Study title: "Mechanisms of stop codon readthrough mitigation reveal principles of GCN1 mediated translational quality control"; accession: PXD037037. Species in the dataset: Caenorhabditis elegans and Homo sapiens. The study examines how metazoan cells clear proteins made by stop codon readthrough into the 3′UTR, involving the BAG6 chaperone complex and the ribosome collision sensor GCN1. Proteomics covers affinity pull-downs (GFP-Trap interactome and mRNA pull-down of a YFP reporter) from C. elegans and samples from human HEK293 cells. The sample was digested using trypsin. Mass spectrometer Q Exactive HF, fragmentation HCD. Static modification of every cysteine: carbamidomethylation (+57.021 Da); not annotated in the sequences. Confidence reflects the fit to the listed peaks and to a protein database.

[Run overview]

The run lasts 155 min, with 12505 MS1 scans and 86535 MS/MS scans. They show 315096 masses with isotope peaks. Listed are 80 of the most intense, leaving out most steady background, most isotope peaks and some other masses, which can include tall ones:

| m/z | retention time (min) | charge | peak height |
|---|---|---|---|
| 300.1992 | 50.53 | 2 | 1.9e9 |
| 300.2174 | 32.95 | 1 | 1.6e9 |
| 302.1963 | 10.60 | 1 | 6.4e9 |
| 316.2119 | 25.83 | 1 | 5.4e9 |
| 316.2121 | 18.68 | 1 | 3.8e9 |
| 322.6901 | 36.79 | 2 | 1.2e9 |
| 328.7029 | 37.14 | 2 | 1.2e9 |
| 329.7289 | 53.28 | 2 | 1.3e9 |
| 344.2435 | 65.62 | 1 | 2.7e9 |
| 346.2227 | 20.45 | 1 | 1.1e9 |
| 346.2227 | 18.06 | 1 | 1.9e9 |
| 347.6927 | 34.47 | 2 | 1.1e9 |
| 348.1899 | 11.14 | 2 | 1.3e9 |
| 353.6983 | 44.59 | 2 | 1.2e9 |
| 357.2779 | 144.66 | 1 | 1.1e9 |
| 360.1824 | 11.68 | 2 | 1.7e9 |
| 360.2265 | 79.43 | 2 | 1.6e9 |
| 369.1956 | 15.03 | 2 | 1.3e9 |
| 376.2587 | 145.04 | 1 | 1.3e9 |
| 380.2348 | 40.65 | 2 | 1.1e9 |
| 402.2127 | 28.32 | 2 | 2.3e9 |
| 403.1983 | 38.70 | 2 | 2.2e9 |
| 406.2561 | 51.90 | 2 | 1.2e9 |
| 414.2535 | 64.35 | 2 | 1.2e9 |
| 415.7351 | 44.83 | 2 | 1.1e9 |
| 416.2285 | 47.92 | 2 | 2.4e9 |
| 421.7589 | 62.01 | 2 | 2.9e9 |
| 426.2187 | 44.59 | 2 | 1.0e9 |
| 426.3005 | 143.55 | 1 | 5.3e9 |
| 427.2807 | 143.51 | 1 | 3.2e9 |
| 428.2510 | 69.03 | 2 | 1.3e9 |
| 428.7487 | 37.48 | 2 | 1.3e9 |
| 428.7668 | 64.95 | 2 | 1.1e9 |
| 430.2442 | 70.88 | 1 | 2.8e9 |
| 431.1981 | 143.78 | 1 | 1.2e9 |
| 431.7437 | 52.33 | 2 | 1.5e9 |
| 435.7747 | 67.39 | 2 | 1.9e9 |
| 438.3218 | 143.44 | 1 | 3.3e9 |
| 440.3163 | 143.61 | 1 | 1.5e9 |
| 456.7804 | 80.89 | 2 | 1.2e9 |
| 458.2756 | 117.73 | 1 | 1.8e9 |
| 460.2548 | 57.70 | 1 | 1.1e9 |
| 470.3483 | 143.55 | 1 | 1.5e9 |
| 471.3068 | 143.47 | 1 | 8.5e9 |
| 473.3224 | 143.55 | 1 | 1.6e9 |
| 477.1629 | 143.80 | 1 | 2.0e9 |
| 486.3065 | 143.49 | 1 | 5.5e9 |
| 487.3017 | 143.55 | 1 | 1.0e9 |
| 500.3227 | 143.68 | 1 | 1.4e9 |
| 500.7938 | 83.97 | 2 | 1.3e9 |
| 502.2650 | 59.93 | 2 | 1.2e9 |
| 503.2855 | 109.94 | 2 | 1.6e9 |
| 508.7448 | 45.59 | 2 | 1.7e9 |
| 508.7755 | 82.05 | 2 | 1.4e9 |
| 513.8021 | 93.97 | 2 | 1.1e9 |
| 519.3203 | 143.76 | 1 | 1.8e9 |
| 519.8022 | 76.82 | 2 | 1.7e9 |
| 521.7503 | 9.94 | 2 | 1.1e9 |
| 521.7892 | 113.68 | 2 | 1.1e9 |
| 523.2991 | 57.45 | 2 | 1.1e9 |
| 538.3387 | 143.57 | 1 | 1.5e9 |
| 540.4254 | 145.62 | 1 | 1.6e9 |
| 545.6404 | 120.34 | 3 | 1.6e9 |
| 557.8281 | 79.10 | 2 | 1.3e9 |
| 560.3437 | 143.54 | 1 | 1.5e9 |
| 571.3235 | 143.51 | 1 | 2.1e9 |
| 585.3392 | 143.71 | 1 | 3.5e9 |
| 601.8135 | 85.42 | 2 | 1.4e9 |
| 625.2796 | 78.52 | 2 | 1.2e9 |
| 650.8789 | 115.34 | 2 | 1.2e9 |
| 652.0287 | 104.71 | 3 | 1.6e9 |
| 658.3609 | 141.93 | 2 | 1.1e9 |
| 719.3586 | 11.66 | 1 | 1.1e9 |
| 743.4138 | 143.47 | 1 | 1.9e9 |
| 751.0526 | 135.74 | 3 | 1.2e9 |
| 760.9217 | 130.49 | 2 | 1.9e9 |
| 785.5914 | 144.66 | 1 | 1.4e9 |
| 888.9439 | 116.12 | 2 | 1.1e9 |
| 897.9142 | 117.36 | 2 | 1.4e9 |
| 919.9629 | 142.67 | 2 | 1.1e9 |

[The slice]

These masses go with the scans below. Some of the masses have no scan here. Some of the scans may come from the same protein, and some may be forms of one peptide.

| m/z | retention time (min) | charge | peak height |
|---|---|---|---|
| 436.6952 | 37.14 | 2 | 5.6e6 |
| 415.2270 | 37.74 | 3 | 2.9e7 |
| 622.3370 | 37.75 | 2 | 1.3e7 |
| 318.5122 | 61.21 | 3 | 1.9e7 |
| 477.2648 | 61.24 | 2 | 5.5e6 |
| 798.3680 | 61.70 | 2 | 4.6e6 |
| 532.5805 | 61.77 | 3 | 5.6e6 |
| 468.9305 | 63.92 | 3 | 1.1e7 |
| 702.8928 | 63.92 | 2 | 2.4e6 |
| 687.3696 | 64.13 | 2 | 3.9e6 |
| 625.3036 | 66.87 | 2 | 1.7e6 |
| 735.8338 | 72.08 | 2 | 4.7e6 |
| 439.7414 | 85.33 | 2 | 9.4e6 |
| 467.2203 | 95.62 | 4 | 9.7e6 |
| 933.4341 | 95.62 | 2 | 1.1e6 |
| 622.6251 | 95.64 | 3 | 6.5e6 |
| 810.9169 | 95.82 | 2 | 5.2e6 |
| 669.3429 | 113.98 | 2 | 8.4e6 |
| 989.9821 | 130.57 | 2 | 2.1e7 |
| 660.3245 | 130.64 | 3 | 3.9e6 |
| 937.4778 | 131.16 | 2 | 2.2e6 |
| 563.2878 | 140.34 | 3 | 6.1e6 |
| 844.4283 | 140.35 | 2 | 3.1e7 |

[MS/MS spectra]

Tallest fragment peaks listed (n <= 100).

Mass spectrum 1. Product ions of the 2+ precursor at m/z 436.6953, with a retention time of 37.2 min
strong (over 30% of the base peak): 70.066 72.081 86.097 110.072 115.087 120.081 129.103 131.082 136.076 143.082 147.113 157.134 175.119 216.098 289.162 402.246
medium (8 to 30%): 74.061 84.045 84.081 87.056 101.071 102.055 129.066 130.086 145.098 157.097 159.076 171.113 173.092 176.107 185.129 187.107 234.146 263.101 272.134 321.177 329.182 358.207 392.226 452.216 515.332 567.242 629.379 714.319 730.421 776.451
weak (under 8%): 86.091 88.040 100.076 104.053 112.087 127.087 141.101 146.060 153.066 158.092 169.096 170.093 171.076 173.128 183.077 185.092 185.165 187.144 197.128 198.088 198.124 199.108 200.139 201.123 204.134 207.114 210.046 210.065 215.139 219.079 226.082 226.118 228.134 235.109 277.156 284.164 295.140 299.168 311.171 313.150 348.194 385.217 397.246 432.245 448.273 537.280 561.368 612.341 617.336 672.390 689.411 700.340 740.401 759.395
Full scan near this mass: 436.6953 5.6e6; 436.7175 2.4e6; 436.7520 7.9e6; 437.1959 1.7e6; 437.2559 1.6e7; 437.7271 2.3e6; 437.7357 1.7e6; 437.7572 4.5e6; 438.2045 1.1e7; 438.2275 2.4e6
Possible peptides:
1) SAFDMSSK: 99%
Fragment matches:
131.082 a2
120.081 F immonium
129.103 y1-18
147.113 y1
159.076 b2
130.086 y1-17
84.081 K-17 immonium
234.146 y2
567.242 y5
452.216 y4
714.319 y6
321.177 y3
104.053 M immonium
88.040 D immonium

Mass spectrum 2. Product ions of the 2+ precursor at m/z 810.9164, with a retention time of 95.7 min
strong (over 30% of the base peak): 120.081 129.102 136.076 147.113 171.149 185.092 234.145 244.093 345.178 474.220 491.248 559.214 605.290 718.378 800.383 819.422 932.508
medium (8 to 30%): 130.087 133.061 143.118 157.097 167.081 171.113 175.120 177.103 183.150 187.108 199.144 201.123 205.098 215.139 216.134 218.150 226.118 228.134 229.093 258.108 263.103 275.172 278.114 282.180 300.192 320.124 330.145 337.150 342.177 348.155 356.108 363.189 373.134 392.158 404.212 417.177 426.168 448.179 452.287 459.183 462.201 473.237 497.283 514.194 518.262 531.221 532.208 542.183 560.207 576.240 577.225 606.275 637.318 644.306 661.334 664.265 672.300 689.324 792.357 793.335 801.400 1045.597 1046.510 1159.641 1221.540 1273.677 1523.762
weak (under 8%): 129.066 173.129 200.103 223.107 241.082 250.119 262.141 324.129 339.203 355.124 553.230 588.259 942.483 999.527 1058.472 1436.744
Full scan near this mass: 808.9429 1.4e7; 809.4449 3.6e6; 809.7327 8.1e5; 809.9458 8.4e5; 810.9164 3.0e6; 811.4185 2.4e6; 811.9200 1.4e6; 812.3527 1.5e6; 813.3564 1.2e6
Possible peptides:
1) PSYNNIITISNEGAK: 99%
Fragment matches:
932.508 y9
136.076 Y immonium
819.422 y8
605.290 y6
244.093 int NE
147.113 y1
129.102 y1-18
185.092 b2
559.214 b5-17
718.378 y7
275.172 y3
157.097 a2
167.081 b2-18
576.240 b5
689.324 b6
1045.597 y10
330.145 b3-18
130.087 y1-17
462.201 b4
258.108 int EGA
801.400 y8-18
201.123 y2-17
1273.677 y12
278.114 int YN
518.262 y5
1159.641 y11
348.155 b3
661.334 a6
404.212 y4
342.177 int NNI
229.093 int NN
392.158 int YNN
228.134 int NI
215.139 int IT
1523.762 y14
218.150 y2
672.300 b6-17
250.119 int YN-28
1436.744 y13
129.066 int GA
999.527 b9-17
588.259 y6-17

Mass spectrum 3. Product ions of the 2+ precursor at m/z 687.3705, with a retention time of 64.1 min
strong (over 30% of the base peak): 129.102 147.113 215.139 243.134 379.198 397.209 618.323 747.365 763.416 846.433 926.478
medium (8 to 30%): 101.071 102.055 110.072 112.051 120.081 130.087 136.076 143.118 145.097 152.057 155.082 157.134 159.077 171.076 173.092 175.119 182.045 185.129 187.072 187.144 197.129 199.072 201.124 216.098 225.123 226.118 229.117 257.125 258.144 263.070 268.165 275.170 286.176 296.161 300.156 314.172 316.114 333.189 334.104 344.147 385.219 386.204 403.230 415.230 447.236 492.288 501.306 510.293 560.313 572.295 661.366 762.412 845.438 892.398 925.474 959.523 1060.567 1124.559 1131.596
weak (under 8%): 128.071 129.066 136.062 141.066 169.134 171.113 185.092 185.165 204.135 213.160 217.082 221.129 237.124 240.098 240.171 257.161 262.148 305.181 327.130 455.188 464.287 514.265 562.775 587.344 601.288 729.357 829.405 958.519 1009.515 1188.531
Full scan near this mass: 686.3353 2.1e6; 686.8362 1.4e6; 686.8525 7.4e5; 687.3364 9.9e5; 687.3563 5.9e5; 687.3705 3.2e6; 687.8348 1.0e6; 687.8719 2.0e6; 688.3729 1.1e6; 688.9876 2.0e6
Possible peptides:
1) ELATIVESQQQK: 99%
Fragment matches:
215.139 a2
846.433 y7
243.134 b2
397.209 b4-18
747.365 y6
618.323 y5
147.113 y1
129.102 y1-18
959.523 y8
101.071 Q immonium
1060.567 y9
102.055 a1
386.204 y3-17
130.087 y1-17
1131.596 y10
225.123 b2-18
314.172 b3
275.170 y2
296.161 b3-18
385.219 y3-18
258.144 y2-17
403.230 y3
510.293 b5-18
286.176 a3
257.161 y2-18
829.405 y7-17
729.357 y6-18
514.265 y4-17
601.288 y5-17
Probable second peptide in the scan: LADM(ox)YTTLNASR (2+), giving y1 175.119, b2 185.129, b3 300.156, y3 333.189, y5 560.313, y6 661.366, y7 762.412, y8 925.474

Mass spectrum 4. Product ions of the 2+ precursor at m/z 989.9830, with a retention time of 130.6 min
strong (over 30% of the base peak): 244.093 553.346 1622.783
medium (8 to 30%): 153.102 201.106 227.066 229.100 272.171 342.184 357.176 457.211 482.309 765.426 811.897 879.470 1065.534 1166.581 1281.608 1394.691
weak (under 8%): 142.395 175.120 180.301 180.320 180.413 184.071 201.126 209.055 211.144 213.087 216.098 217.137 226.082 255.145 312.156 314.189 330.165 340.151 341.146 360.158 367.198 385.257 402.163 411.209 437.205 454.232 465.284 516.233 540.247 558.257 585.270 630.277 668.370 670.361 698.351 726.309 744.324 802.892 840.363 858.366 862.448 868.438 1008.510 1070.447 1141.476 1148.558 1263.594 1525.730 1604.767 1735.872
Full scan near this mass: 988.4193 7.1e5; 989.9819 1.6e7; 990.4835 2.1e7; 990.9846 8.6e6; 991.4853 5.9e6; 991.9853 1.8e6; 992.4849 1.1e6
Possible peptides:
1) DQIPMLDTGENPDAPLPR: 99%
Fragment matches:
244.093 b2
1622.783 y15
553.346 y5
229.100 int PM
1281.608 y12
765.426 y7
1166.581 y11
201.106 int PM-28
457.211 int PMLD
482.309 y4
1394.691 y13
1065.534 y10
879.470 y8
227.066 b2-17
272.171 y2
811.897 y15^2
342.184 int IPM
357.176 b3
226.082 b2-18
1525.730 y14
216.098 a2
1008.510 y9
255.145 y2-17
802.892 y15-18^2
558.257 int PMLDT
175.120 y1
312.156 int LDT-18
1604.767 y15-18
585.270 b5
1263.594 y12-18
360.158 int MLD
454.232 b4
698.351 b6
668.370 y6
211.144 int IP
868.438 y16^2
341.146 int ENP
437.205 b4-17
862.448 y8-17
213.087 int PD
402.163 int TGEN
465.284 y4-17
1735.872 y16
340.151 b3-17
385.257 y3
330.165 int LDT
670.361 a6

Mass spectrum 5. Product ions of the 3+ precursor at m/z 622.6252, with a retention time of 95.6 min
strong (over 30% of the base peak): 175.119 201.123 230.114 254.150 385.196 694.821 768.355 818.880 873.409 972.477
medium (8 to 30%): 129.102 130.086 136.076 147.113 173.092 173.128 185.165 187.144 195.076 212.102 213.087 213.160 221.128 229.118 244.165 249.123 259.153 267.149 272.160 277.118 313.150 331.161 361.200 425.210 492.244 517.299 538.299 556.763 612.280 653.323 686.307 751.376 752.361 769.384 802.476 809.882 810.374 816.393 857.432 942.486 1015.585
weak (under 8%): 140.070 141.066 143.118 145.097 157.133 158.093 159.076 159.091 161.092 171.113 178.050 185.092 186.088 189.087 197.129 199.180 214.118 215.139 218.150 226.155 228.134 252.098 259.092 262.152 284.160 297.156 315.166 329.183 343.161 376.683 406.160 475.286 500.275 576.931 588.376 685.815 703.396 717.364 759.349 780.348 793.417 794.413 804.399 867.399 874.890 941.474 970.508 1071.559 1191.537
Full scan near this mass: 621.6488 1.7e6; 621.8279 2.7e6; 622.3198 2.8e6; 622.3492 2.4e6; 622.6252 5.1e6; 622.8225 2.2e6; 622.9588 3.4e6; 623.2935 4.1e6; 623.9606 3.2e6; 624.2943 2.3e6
Possible peptides:
1) TQTFFEEVDHDRWR: 99%
Fragment matches:
385.196 y5^2
818.880 y12^2
230.114 b2
694.821 y10^2
175.119 y1
768.355 y11^2
517.299 y3
769.384 y5
556.763 y8^2
492.244 y7^2
361.200 y2
686.307 y10-17^2
751.376 y5-18
809.882 y12-18^2
313.150 b3-18
612.280 y9-18^2
212.102 b2-18
259.153 y3^2
752.361 y5-17
331.161 b3
213.087 b2-17
759.349 y11-18^2
685.815 y10-18^2
158.093 y1-17
500.275 y3-17
406.160 int FEE
376.683 y5-17^2
159.091 W immonium
Probable second peptide in the scan: GTIVGYDISYR (2+), giving b2 159.076, b3 272.160, y4 538.299, y5 653.323, y6 816.393, y7 873.409, y8 972.477

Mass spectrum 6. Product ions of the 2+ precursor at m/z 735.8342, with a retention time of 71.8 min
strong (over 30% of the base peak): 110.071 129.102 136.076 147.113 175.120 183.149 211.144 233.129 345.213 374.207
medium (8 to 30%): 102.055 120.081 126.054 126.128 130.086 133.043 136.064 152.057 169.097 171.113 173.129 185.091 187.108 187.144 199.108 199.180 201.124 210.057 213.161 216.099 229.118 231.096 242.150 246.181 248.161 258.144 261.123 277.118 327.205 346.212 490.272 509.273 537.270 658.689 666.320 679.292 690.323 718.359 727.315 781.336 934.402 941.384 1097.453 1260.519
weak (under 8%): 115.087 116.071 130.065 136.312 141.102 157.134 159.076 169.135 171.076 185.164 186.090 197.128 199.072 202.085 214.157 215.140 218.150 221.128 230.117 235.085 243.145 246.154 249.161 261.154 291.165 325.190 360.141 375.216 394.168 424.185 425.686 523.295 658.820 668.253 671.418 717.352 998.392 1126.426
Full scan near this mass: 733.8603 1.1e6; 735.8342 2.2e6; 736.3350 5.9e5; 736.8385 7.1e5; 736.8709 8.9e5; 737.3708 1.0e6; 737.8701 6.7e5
Possible peptides:
1) LPYYEDCGQPTK: 99%
Fragment matches:
345.213 y3
211.144 b2
183.149 a2
374.207 b3
147.113 y1
136.076 Y immonium
233.129 int PY-28
129.102 y1-18
248.161 y2
130.086 y1-17
1097.453 y9
679.292 y11^2
199.108 int PT
537.270 b4
261.123 int PY
781.336 b6
690.323 y6
1260.519 y10
346.212 a3
171.113 int PT-28
327.205 y3-18
133.043 C(cam) immonium
509.273 a4
102.055 E immonium
727.315 precursor-17^2
998.392 b8
424.185 int PYY
668.253 int PYYED

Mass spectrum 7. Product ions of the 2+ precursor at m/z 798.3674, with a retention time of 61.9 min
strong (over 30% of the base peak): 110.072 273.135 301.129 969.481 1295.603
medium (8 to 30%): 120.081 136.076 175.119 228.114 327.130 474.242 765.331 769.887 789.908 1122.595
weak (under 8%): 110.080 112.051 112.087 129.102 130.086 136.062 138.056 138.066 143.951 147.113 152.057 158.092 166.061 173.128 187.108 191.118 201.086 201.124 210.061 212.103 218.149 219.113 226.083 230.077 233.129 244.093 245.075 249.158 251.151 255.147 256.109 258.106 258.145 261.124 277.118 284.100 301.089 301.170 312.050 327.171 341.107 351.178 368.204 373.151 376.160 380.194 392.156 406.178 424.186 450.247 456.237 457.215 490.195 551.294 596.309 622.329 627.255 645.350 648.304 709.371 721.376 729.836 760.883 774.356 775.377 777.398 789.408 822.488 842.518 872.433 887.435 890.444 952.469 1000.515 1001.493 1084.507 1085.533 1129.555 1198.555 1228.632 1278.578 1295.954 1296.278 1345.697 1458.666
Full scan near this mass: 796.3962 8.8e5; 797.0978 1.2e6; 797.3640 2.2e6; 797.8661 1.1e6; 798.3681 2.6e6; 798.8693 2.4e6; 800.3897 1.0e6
Possible peptides:
1) HYPNDPYSAYNVR: 99%
Fragment matches:
273.135 a2
301.129 b2
969.481 y8
1295.603 y11
110.072 H immonium
175.119 y1
136.076 Y immonium
327.130 int PND
212.103 int PN
230.077 int ND
490.195 int YPND
1198.555 y10
648.304 y11^2
1084.507 y9
1278.578 y11-17
709.371 y6
627.255 b5
729.836 y12^2
424.186 int PNDP
1458.666 y12
112.087 R-17 immonium
622.329 y5
158.092 y1-17
261.124 int YP
233.129 int YP-28
551.294 y4
872.433 y7

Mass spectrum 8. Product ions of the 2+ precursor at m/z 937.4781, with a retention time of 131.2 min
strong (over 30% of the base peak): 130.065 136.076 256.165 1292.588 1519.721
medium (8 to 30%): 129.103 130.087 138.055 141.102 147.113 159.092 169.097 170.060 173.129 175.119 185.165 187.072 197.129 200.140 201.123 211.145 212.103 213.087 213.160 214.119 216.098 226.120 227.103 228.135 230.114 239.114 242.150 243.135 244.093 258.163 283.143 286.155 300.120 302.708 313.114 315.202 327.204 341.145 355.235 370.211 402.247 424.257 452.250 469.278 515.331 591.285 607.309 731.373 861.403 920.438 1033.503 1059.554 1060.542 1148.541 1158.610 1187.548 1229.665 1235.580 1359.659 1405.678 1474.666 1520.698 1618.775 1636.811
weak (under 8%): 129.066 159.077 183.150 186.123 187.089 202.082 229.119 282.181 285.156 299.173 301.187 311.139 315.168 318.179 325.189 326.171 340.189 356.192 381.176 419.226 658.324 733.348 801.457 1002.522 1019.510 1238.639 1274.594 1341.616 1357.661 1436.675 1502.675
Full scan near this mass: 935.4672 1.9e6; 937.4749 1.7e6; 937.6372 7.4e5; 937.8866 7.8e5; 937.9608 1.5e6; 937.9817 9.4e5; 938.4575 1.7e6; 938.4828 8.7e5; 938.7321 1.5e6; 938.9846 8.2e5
Possible peptides:
1) AAIVNIGSDCASQ(deam)ALNLR: 70%
Fragment matches:
1292.588 y12
256.165 b3
1519.721 y14
175.119 y1
1405.678 y13
1033.503 y9
1235.580 y11
469.278 b5
1148.541 y10
1618.775 y15
452.250 b5-17
355.235 b4
402.247 y3
327.204 int IVN
515.331 y4
299.173 int ALN
285.156 int NIG
1341.616 b14-18

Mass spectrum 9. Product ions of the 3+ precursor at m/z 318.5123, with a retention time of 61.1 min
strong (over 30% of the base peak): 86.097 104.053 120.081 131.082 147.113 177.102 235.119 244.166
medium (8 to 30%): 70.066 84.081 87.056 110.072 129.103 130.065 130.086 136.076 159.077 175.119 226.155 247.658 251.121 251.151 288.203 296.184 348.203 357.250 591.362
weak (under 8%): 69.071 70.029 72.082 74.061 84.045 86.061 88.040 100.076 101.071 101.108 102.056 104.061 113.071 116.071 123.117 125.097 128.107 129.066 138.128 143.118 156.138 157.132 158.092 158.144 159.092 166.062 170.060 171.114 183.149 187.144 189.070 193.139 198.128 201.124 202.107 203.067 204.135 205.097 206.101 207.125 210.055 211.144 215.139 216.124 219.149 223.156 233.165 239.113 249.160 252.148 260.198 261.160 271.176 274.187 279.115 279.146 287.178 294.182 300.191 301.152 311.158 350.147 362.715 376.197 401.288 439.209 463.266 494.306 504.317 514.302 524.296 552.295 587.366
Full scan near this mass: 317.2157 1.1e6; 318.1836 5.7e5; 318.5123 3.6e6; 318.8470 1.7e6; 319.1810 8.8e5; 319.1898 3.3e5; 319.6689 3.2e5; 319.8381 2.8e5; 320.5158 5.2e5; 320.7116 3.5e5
Possible peptides:
1) SAGFPHLPK: 99%
Fragment matches:
120.081 F immonium
131.082 a2
244.166 y2
235.119 int PH
177.102 int GF-28
86.097 L/I immonium
147.113 y1
296.184 y5^2
129.103 y1-18
70.066 P immonium
84.081 K-17 immonium
348.203 int PHL
357.250 y3
591.362 y5
159.077 b2
130.086 y1-17
110.072 H immonium
226.155 y2-18
251.151 int HL
247.658 y4^2
207.125 int PH-28
205.097 int GF
74.061 y1^2
494.306 y4
223.156 int HL-28
101.108 K immonium
211.144 int LP
129.066 int AG
101.071 int AG-28
183.149 int LP-28
439.209 int GFPH

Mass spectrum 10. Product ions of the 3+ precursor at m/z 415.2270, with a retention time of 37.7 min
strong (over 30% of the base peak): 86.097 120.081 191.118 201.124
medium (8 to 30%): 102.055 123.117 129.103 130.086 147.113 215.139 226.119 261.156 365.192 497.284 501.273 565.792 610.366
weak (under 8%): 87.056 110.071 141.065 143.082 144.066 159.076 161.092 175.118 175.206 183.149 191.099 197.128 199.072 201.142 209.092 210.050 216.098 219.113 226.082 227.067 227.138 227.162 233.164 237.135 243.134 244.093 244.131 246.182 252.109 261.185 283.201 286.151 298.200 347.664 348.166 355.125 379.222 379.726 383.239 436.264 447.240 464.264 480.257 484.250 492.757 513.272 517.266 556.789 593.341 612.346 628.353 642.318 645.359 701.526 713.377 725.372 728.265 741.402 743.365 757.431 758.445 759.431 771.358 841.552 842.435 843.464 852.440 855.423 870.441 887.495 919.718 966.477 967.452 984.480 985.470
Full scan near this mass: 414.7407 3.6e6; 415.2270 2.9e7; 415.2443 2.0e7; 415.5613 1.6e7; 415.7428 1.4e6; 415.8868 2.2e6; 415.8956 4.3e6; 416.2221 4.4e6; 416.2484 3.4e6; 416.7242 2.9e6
Possible peptides:
1) LENELREVNK: 99%
Fragment matches:
86.097 L/I immonium
129.103 y1-18
215.139 a2
147.113 y1
501.273 y8^2
130.086 y1-17
565.792 y9^2
102.055 E immonium
261.156 y2
556.789 y9-18^2
379.726 y6^2
758.445 y6
243.134 b2
87.056 N immonium
244.131 y2-17
887.495 y7
492.757 y8-17^2
628.353 y5-17
966.477 b8-17
645.359 y5

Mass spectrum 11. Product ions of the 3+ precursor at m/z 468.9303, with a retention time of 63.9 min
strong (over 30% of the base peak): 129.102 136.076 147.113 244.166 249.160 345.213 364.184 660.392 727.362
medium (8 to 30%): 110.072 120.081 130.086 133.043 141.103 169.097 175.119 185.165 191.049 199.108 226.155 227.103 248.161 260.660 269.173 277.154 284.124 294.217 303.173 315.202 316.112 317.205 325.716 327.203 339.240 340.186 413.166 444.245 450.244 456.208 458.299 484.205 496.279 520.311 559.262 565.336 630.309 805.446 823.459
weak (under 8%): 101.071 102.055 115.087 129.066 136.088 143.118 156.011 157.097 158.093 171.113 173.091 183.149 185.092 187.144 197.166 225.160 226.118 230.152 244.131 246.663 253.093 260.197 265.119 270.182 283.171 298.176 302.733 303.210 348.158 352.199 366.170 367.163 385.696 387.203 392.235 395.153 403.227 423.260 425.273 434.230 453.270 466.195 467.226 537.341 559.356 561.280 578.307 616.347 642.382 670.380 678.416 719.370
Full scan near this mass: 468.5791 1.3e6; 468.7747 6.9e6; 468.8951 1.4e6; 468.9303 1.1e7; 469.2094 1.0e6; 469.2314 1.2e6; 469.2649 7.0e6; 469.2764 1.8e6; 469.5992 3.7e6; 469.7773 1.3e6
Possible peptides:
1) PKPELLPADEAPK: 99%
Fragment matches:
727.362 y7
364.184 y7^2
244.166 y2
147.113 y1
129.102 y1-18
340.186 int PEL
484.205 int PADEA
226.155 b2
630.309 y6
565.336 b5
284.124 int PAD
130.086 y1-17
315.202 y3
413.166 int PADE
316.112 int ADE
444.245 y4
453.270 int PELL
283.171 b5^2
298.176 y3-17
678.416 b6
537.341 a5
102.055 E immonium

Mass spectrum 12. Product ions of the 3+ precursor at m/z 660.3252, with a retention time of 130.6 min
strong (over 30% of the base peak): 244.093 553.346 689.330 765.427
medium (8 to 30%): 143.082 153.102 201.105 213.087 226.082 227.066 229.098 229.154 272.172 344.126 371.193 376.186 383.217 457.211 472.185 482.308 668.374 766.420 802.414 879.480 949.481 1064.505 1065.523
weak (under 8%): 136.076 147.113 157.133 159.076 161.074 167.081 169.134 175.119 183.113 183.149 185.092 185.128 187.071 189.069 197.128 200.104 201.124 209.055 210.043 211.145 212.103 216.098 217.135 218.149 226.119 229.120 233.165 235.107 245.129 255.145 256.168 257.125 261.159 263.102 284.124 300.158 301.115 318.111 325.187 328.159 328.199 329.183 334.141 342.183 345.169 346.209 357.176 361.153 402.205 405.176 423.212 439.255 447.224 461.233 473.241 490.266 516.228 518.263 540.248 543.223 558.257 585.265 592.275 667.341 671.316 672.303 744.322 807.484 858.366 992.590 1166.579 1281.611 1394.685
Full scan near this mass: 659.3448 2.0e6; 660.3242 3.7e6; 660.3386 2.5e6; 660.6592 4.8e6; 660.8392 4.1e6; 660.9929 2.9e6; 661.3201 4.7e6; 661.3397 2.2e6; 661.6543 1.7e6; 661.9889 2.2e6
Same neutral mass as scan 4, in a different charge state and at about the same time. Recurring here: that scan's y4, y5, y6, y7, y10, y11, y12 and y13.
Possible peptides:
1) DQIPMLDTGENPDAPLPR: 99%
Fragment matches:
244.093 b2
689.330 y13-17^2
553.346 y5
765.427 y7
482.308 y4
229.098 int PM
201.105 int PM-28
227.066 b2-17
457.211 int PMLD
1065.523 y10
272.172 y2
226.082 b2-18
668.374 y6
383.217 y7^2
213.087 int PD
211.145 int IP
175.119 y1
255.145 y2-17
1166.579 y11
216.098 a2
342.183 int IPM
1281.611 y12
357.176 b3
1394.685 y13
229.120 int LD
329.183 a3
183.149 int IP-28
201.124 int LD-28
284.124 int PDA
187.071 int GE
185.092 int PD-28
585.265 b5
558.257 int PMLDT
212.103 int NP
301.115 int GEN
159.076 int TG
Probable second peptide in the scan: AALDFLPMDQAK (2+), giving b2 143.082, y1 147.113, y2 218.149, b3 256.168, y3 346.209, b4 371.193, y4 461.233, b5 518.263, y5 592.275, y7 802.414, y8 949.481, y9 1064.505

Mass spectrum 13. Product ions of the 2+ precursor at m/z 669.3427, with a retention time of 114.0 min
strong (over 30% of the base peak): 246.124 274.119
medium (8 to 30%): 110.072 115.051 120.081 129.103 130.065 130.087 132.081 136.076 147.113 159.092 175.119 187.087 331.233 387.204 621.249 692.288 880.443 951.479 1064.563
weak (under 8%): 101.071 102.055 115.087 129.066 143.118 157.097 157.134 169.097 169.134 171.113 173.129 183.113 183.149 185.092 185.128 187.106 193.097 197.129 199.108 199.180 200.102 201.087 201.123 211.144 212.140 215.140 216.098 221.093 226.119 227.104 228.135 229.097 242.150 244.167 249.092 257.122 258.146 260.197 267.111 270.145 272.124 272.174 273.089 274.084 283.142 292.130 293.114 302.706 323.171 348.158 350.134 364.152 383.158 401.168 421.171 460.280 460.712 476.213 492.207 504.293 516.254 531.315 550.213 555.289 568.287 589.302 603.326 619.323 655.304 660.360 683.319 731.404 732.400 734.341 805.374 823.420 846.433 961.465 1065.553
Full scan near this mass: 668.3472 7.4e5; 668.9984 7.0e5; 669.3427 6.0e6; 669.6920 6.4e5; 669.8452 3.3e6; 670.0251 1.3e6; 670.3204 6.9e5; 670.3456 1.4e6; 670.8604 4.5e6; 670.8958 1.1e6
Possible peptides:
1) SWLAGYEAEAIK: 99%
Fragment matches:
274.119 b2
246.124 a2
136.076 Y immonium
951.479 y9
880.443 y8
147.113 y1
1064.563 y10
129.103 y1-18
387.204 b3
331.233 y3
159.092 W immonium
130.087 y1-17
531.315 y5
157.134 int LA-28
101.071 int AG-28
421.171 int AGYE
660.360 y6
260.197 y2
460.280 y4
823.420 y7
102.055 E immonium
272.124 int AEA
185.128 int LA
129.066 int AG
201.087 int EA
364.152 int YEA
242.150 int LAG
401.168 int EAEA
221.093 int GY
193.097 int GY-28
350.134 int GYE
292.130 int AGY
293.114 int YE

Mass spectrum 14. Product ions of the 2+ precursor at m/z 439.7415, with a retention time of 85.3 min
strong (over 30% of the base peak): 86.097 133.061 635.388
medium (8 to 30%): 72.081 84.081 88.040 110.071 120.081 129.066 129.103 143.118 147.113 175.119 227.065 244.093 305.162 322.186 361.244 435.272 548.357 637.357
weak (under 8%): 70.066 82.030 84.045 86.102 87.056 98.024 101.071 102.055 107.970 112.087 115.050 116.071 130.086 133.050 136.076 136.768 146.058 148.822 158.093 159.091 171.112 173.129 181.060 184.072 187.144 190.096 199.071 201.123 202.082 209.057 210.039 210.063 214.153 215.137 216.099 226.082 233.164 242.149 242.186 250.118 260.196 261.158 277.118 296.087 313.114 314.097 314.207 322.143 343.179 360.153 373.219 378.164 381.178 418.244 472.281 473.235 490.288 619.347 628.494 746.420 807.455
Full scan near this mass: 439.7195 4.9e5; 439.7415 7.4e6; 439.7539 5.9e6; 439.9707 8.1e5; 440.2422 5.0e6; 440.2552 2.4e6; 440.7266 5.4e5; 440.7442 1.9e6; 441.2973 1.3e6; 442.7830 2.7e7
Possible peptides:
1) DQSLLFR: 90%
Fragment matches:
86.097 L/I immonium
635.388 y5
175.119 y1
88.040 a1
435.272 y3
120.081 F immonium
322.186 y2
244.093 b2
548.357 y4
227.065 b2-17
305.162 y2-17
201.123 int SL
101.071 Q immonium
84.045 Q-17 immonium
313.114 b3-18
158.093 y1-17
233.164 int LF-28
173.129 int SL-28
226.082 b2-18
746.420 y6-17
216.099 a2
261.158 int LF
314.097 b3-17
373.219 y6-18^2
418.244 y3-17
314.207 int SLL
112.087 R-17 immonium
Probable second peptide in the scan: AGIFETIK (2+), giving b2 129.066, y1 147.113, b3 242.149, y2 260.196, y3 361.244, y4 490.288, y5 637.357

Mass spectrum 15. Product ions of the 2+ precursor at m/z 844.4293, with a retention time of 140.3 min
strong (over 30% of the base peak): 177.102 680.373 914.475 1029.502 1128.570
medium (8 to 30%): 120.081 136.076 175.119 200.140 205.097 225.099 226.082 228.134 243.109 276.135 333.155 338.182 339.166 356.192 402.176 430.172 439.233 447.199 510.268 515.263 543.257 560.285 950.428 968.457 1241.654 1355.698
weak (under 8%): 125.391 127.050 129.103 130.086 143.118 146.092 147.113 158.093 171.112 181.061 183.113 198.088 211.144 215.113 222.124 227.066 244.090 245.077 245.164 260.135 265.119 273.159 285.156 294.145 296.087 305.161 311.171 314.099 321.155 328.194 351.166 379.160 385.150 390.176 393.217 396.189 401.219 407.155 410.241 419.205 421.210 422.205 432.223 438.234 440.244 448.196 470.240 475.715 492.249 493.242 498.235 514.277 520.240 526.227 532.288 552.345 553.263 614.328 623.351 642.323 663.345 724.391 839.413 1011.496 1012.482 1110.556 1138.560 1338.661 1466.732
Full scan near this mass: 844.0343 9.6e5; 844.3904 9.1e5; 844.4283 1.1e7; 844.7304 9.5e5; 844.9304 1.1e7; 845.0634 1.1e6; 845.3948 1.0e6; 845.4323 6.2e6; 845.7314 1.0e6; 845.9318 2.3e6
Possible peptides:
1) GFQNIVDAYGIATYR: 99%
Fragment matches:
1128.570 y10
1029.502 y9
914.475 y8
177.102 a2
680.373 y6
243.109 int QN
120.081 F immonium
205.097 b2
1355.698 y12
175.119 y1
510.268 y4
447.199 b4
333.155 b3
1241.654 y11
560.285 b5
543.257 b5-17
338.182 y2
439.233 y3
136.076 Y immonium
430.172 b4-17
228.134 int NI
356.192 int QNI
200.140 int NI-28
276.135 int FQ
321.155 y2-17
532.288 a5
623.351 y5
407.155 int DAYG
1338.661 y12-17
493.242 y4-17
390.176 int FQN
422.205 y3-17
215.113 int QN-28
171.112 int GI
158.093 y1-17
1466.732 y13-17
305.161 a3
663.345 y6-17
642.323 b6-17
419.205 a4
143.118 int GI-28
1012.482 y9-17
1011.496 y9-18
1110.556 y10-18
265.119 int TY

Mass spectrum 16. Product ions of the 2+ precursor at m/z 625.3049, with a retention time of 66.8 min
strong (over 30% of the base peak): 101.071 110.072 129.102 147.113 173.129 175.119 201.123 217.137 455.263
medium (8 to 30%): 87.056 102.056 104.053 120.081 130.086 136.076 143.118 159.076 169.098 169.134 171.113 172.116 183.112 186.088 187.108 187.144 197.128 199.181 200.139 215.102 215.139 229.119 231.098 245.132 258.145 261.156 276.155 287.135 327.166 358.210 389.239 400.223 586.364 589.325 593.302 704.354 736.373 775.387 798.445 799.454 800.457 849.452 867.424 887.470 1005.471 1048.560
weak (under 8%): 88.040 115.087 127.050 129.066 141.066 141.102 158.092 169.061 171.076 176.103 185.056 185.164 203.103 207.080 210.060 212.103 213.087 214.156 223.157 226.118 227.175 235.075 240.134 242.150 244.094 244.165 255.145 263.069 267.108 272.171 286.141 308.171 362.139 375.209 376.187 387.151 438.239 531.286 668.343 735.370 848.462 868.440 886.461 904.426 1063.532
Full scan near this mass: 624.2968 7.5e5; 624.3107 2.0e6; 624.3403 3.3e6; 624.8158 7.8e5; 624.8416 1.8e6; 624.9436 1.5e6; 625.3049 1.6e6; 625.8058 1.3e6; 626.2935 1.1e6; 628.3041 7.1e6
Possible peptides:
1) MLTEADAEIEK: 99%
Fragment matches:
217.137 a2
147.113 y1
129.102 y1-18
245.132 b2
104.053 M immonium
130.086 y1-17
1005.471 y9
775.387 y7
258.145 y2-18
389.239 y3
589.325 y5
102.056 E immonium
276.155 y2
904.426 y8
387.151 int EADA
88.040 D immonium

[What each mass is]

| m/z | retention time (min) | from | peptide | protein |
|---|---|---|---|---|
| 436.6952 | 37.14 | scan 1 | SAFDMSSK | acn-1 |
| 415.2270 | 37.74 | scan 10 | LENELREVNK | unc-32 |
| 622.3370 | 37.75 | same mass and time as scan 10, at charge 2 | LENELREVNK | unc-32 |
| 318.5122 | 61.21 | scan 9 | SAGFPHLPK | acn-1 |
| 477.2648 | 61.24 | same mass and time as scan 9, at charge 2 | SAGFPHLPK | acn-1 |
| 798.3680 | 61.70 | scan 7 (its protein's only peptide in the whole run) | HYPNDPYSAYNVR | mrpl-35 (rests on one peptide) |
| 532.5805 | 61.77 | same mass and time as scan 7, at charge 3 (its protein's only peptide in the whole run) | HYPNDPYSAYNVR | mrpl-35 (rests on one peptide) |
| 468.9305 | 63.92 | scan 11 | PKPELLPADEAPK | acn-1 |
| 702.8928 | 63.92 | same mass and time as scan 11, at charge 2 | PKPELLPADEAPK | acn-1 |
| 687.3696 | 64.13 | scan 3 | ELATIVESQQQK | kbp-2 |
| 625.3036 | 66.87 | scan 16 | MLTEADAEIEK | kbp-2 |
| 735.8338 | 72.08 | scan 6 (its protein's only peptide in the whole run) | LPYYEDCGQPTK | ilys-3 (rests on one peptide) |
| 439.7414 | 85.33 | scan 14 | DQSLLFR | acn-1 |
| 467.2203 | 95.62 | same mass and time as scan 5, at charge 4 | TQTFFEEVDHDRWR | unc-32 |
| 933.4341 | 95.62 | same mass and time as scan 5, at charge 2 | TQTFFEEVDHDRWR | unc-32 |
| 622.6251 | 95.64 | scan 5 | TQTFFEEVDHDRWR | unc-32 |
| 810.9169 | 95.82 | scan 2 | PSYNNIITISNEGAK | acn-1 |
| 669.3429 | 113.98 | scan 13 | SWLAGYEAEAIK | acn-1 |
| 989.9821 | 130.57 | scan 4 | DQIPMLDTGENPDAPLPR | unc-32 |
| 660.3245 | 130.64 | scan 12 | DQIPMLDTGENPDAPLPR | unc-32 |
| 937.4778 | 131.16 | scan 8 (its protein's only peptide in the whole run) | AAIVNIGSDCASQ(deam)ALNLR (uncertain) | dhs-12, if the peptide is right (rests on one peptide) |
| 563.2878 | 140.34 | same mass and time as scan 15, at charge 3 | GFQNIVDAYGIATYR | unc-32 |
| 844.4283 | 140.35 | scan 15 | GFQNIVDAYGIATYR | unc-32 |

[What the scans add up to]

- Scans 1, 2, 9, 11, 13 and 14: 6 peptides of Inactive angiotensin-converting enzyme-related protein (acn-1, Q18581). These scans cover residues 24-36, 183-194, 333-347, 360-367, 474-482 and 545-551 of its 906 residues.
- Scans 3 and 16: 2 peptides of Mediator of RNA polymerase II transcription subunit 21 (kbp-2, Q8MNT1). These scans cover residues 120-130 and 151-162 of its 163 residues.
- Scans 4, 5, 10, 12 and 15: 4 peptides of V-type proton ATPase 116 kDa subunit a 1 (unc-32, P30628). These scans cover residues 87-104, 116-125, 147-160 and 409-423 of its 905 residues.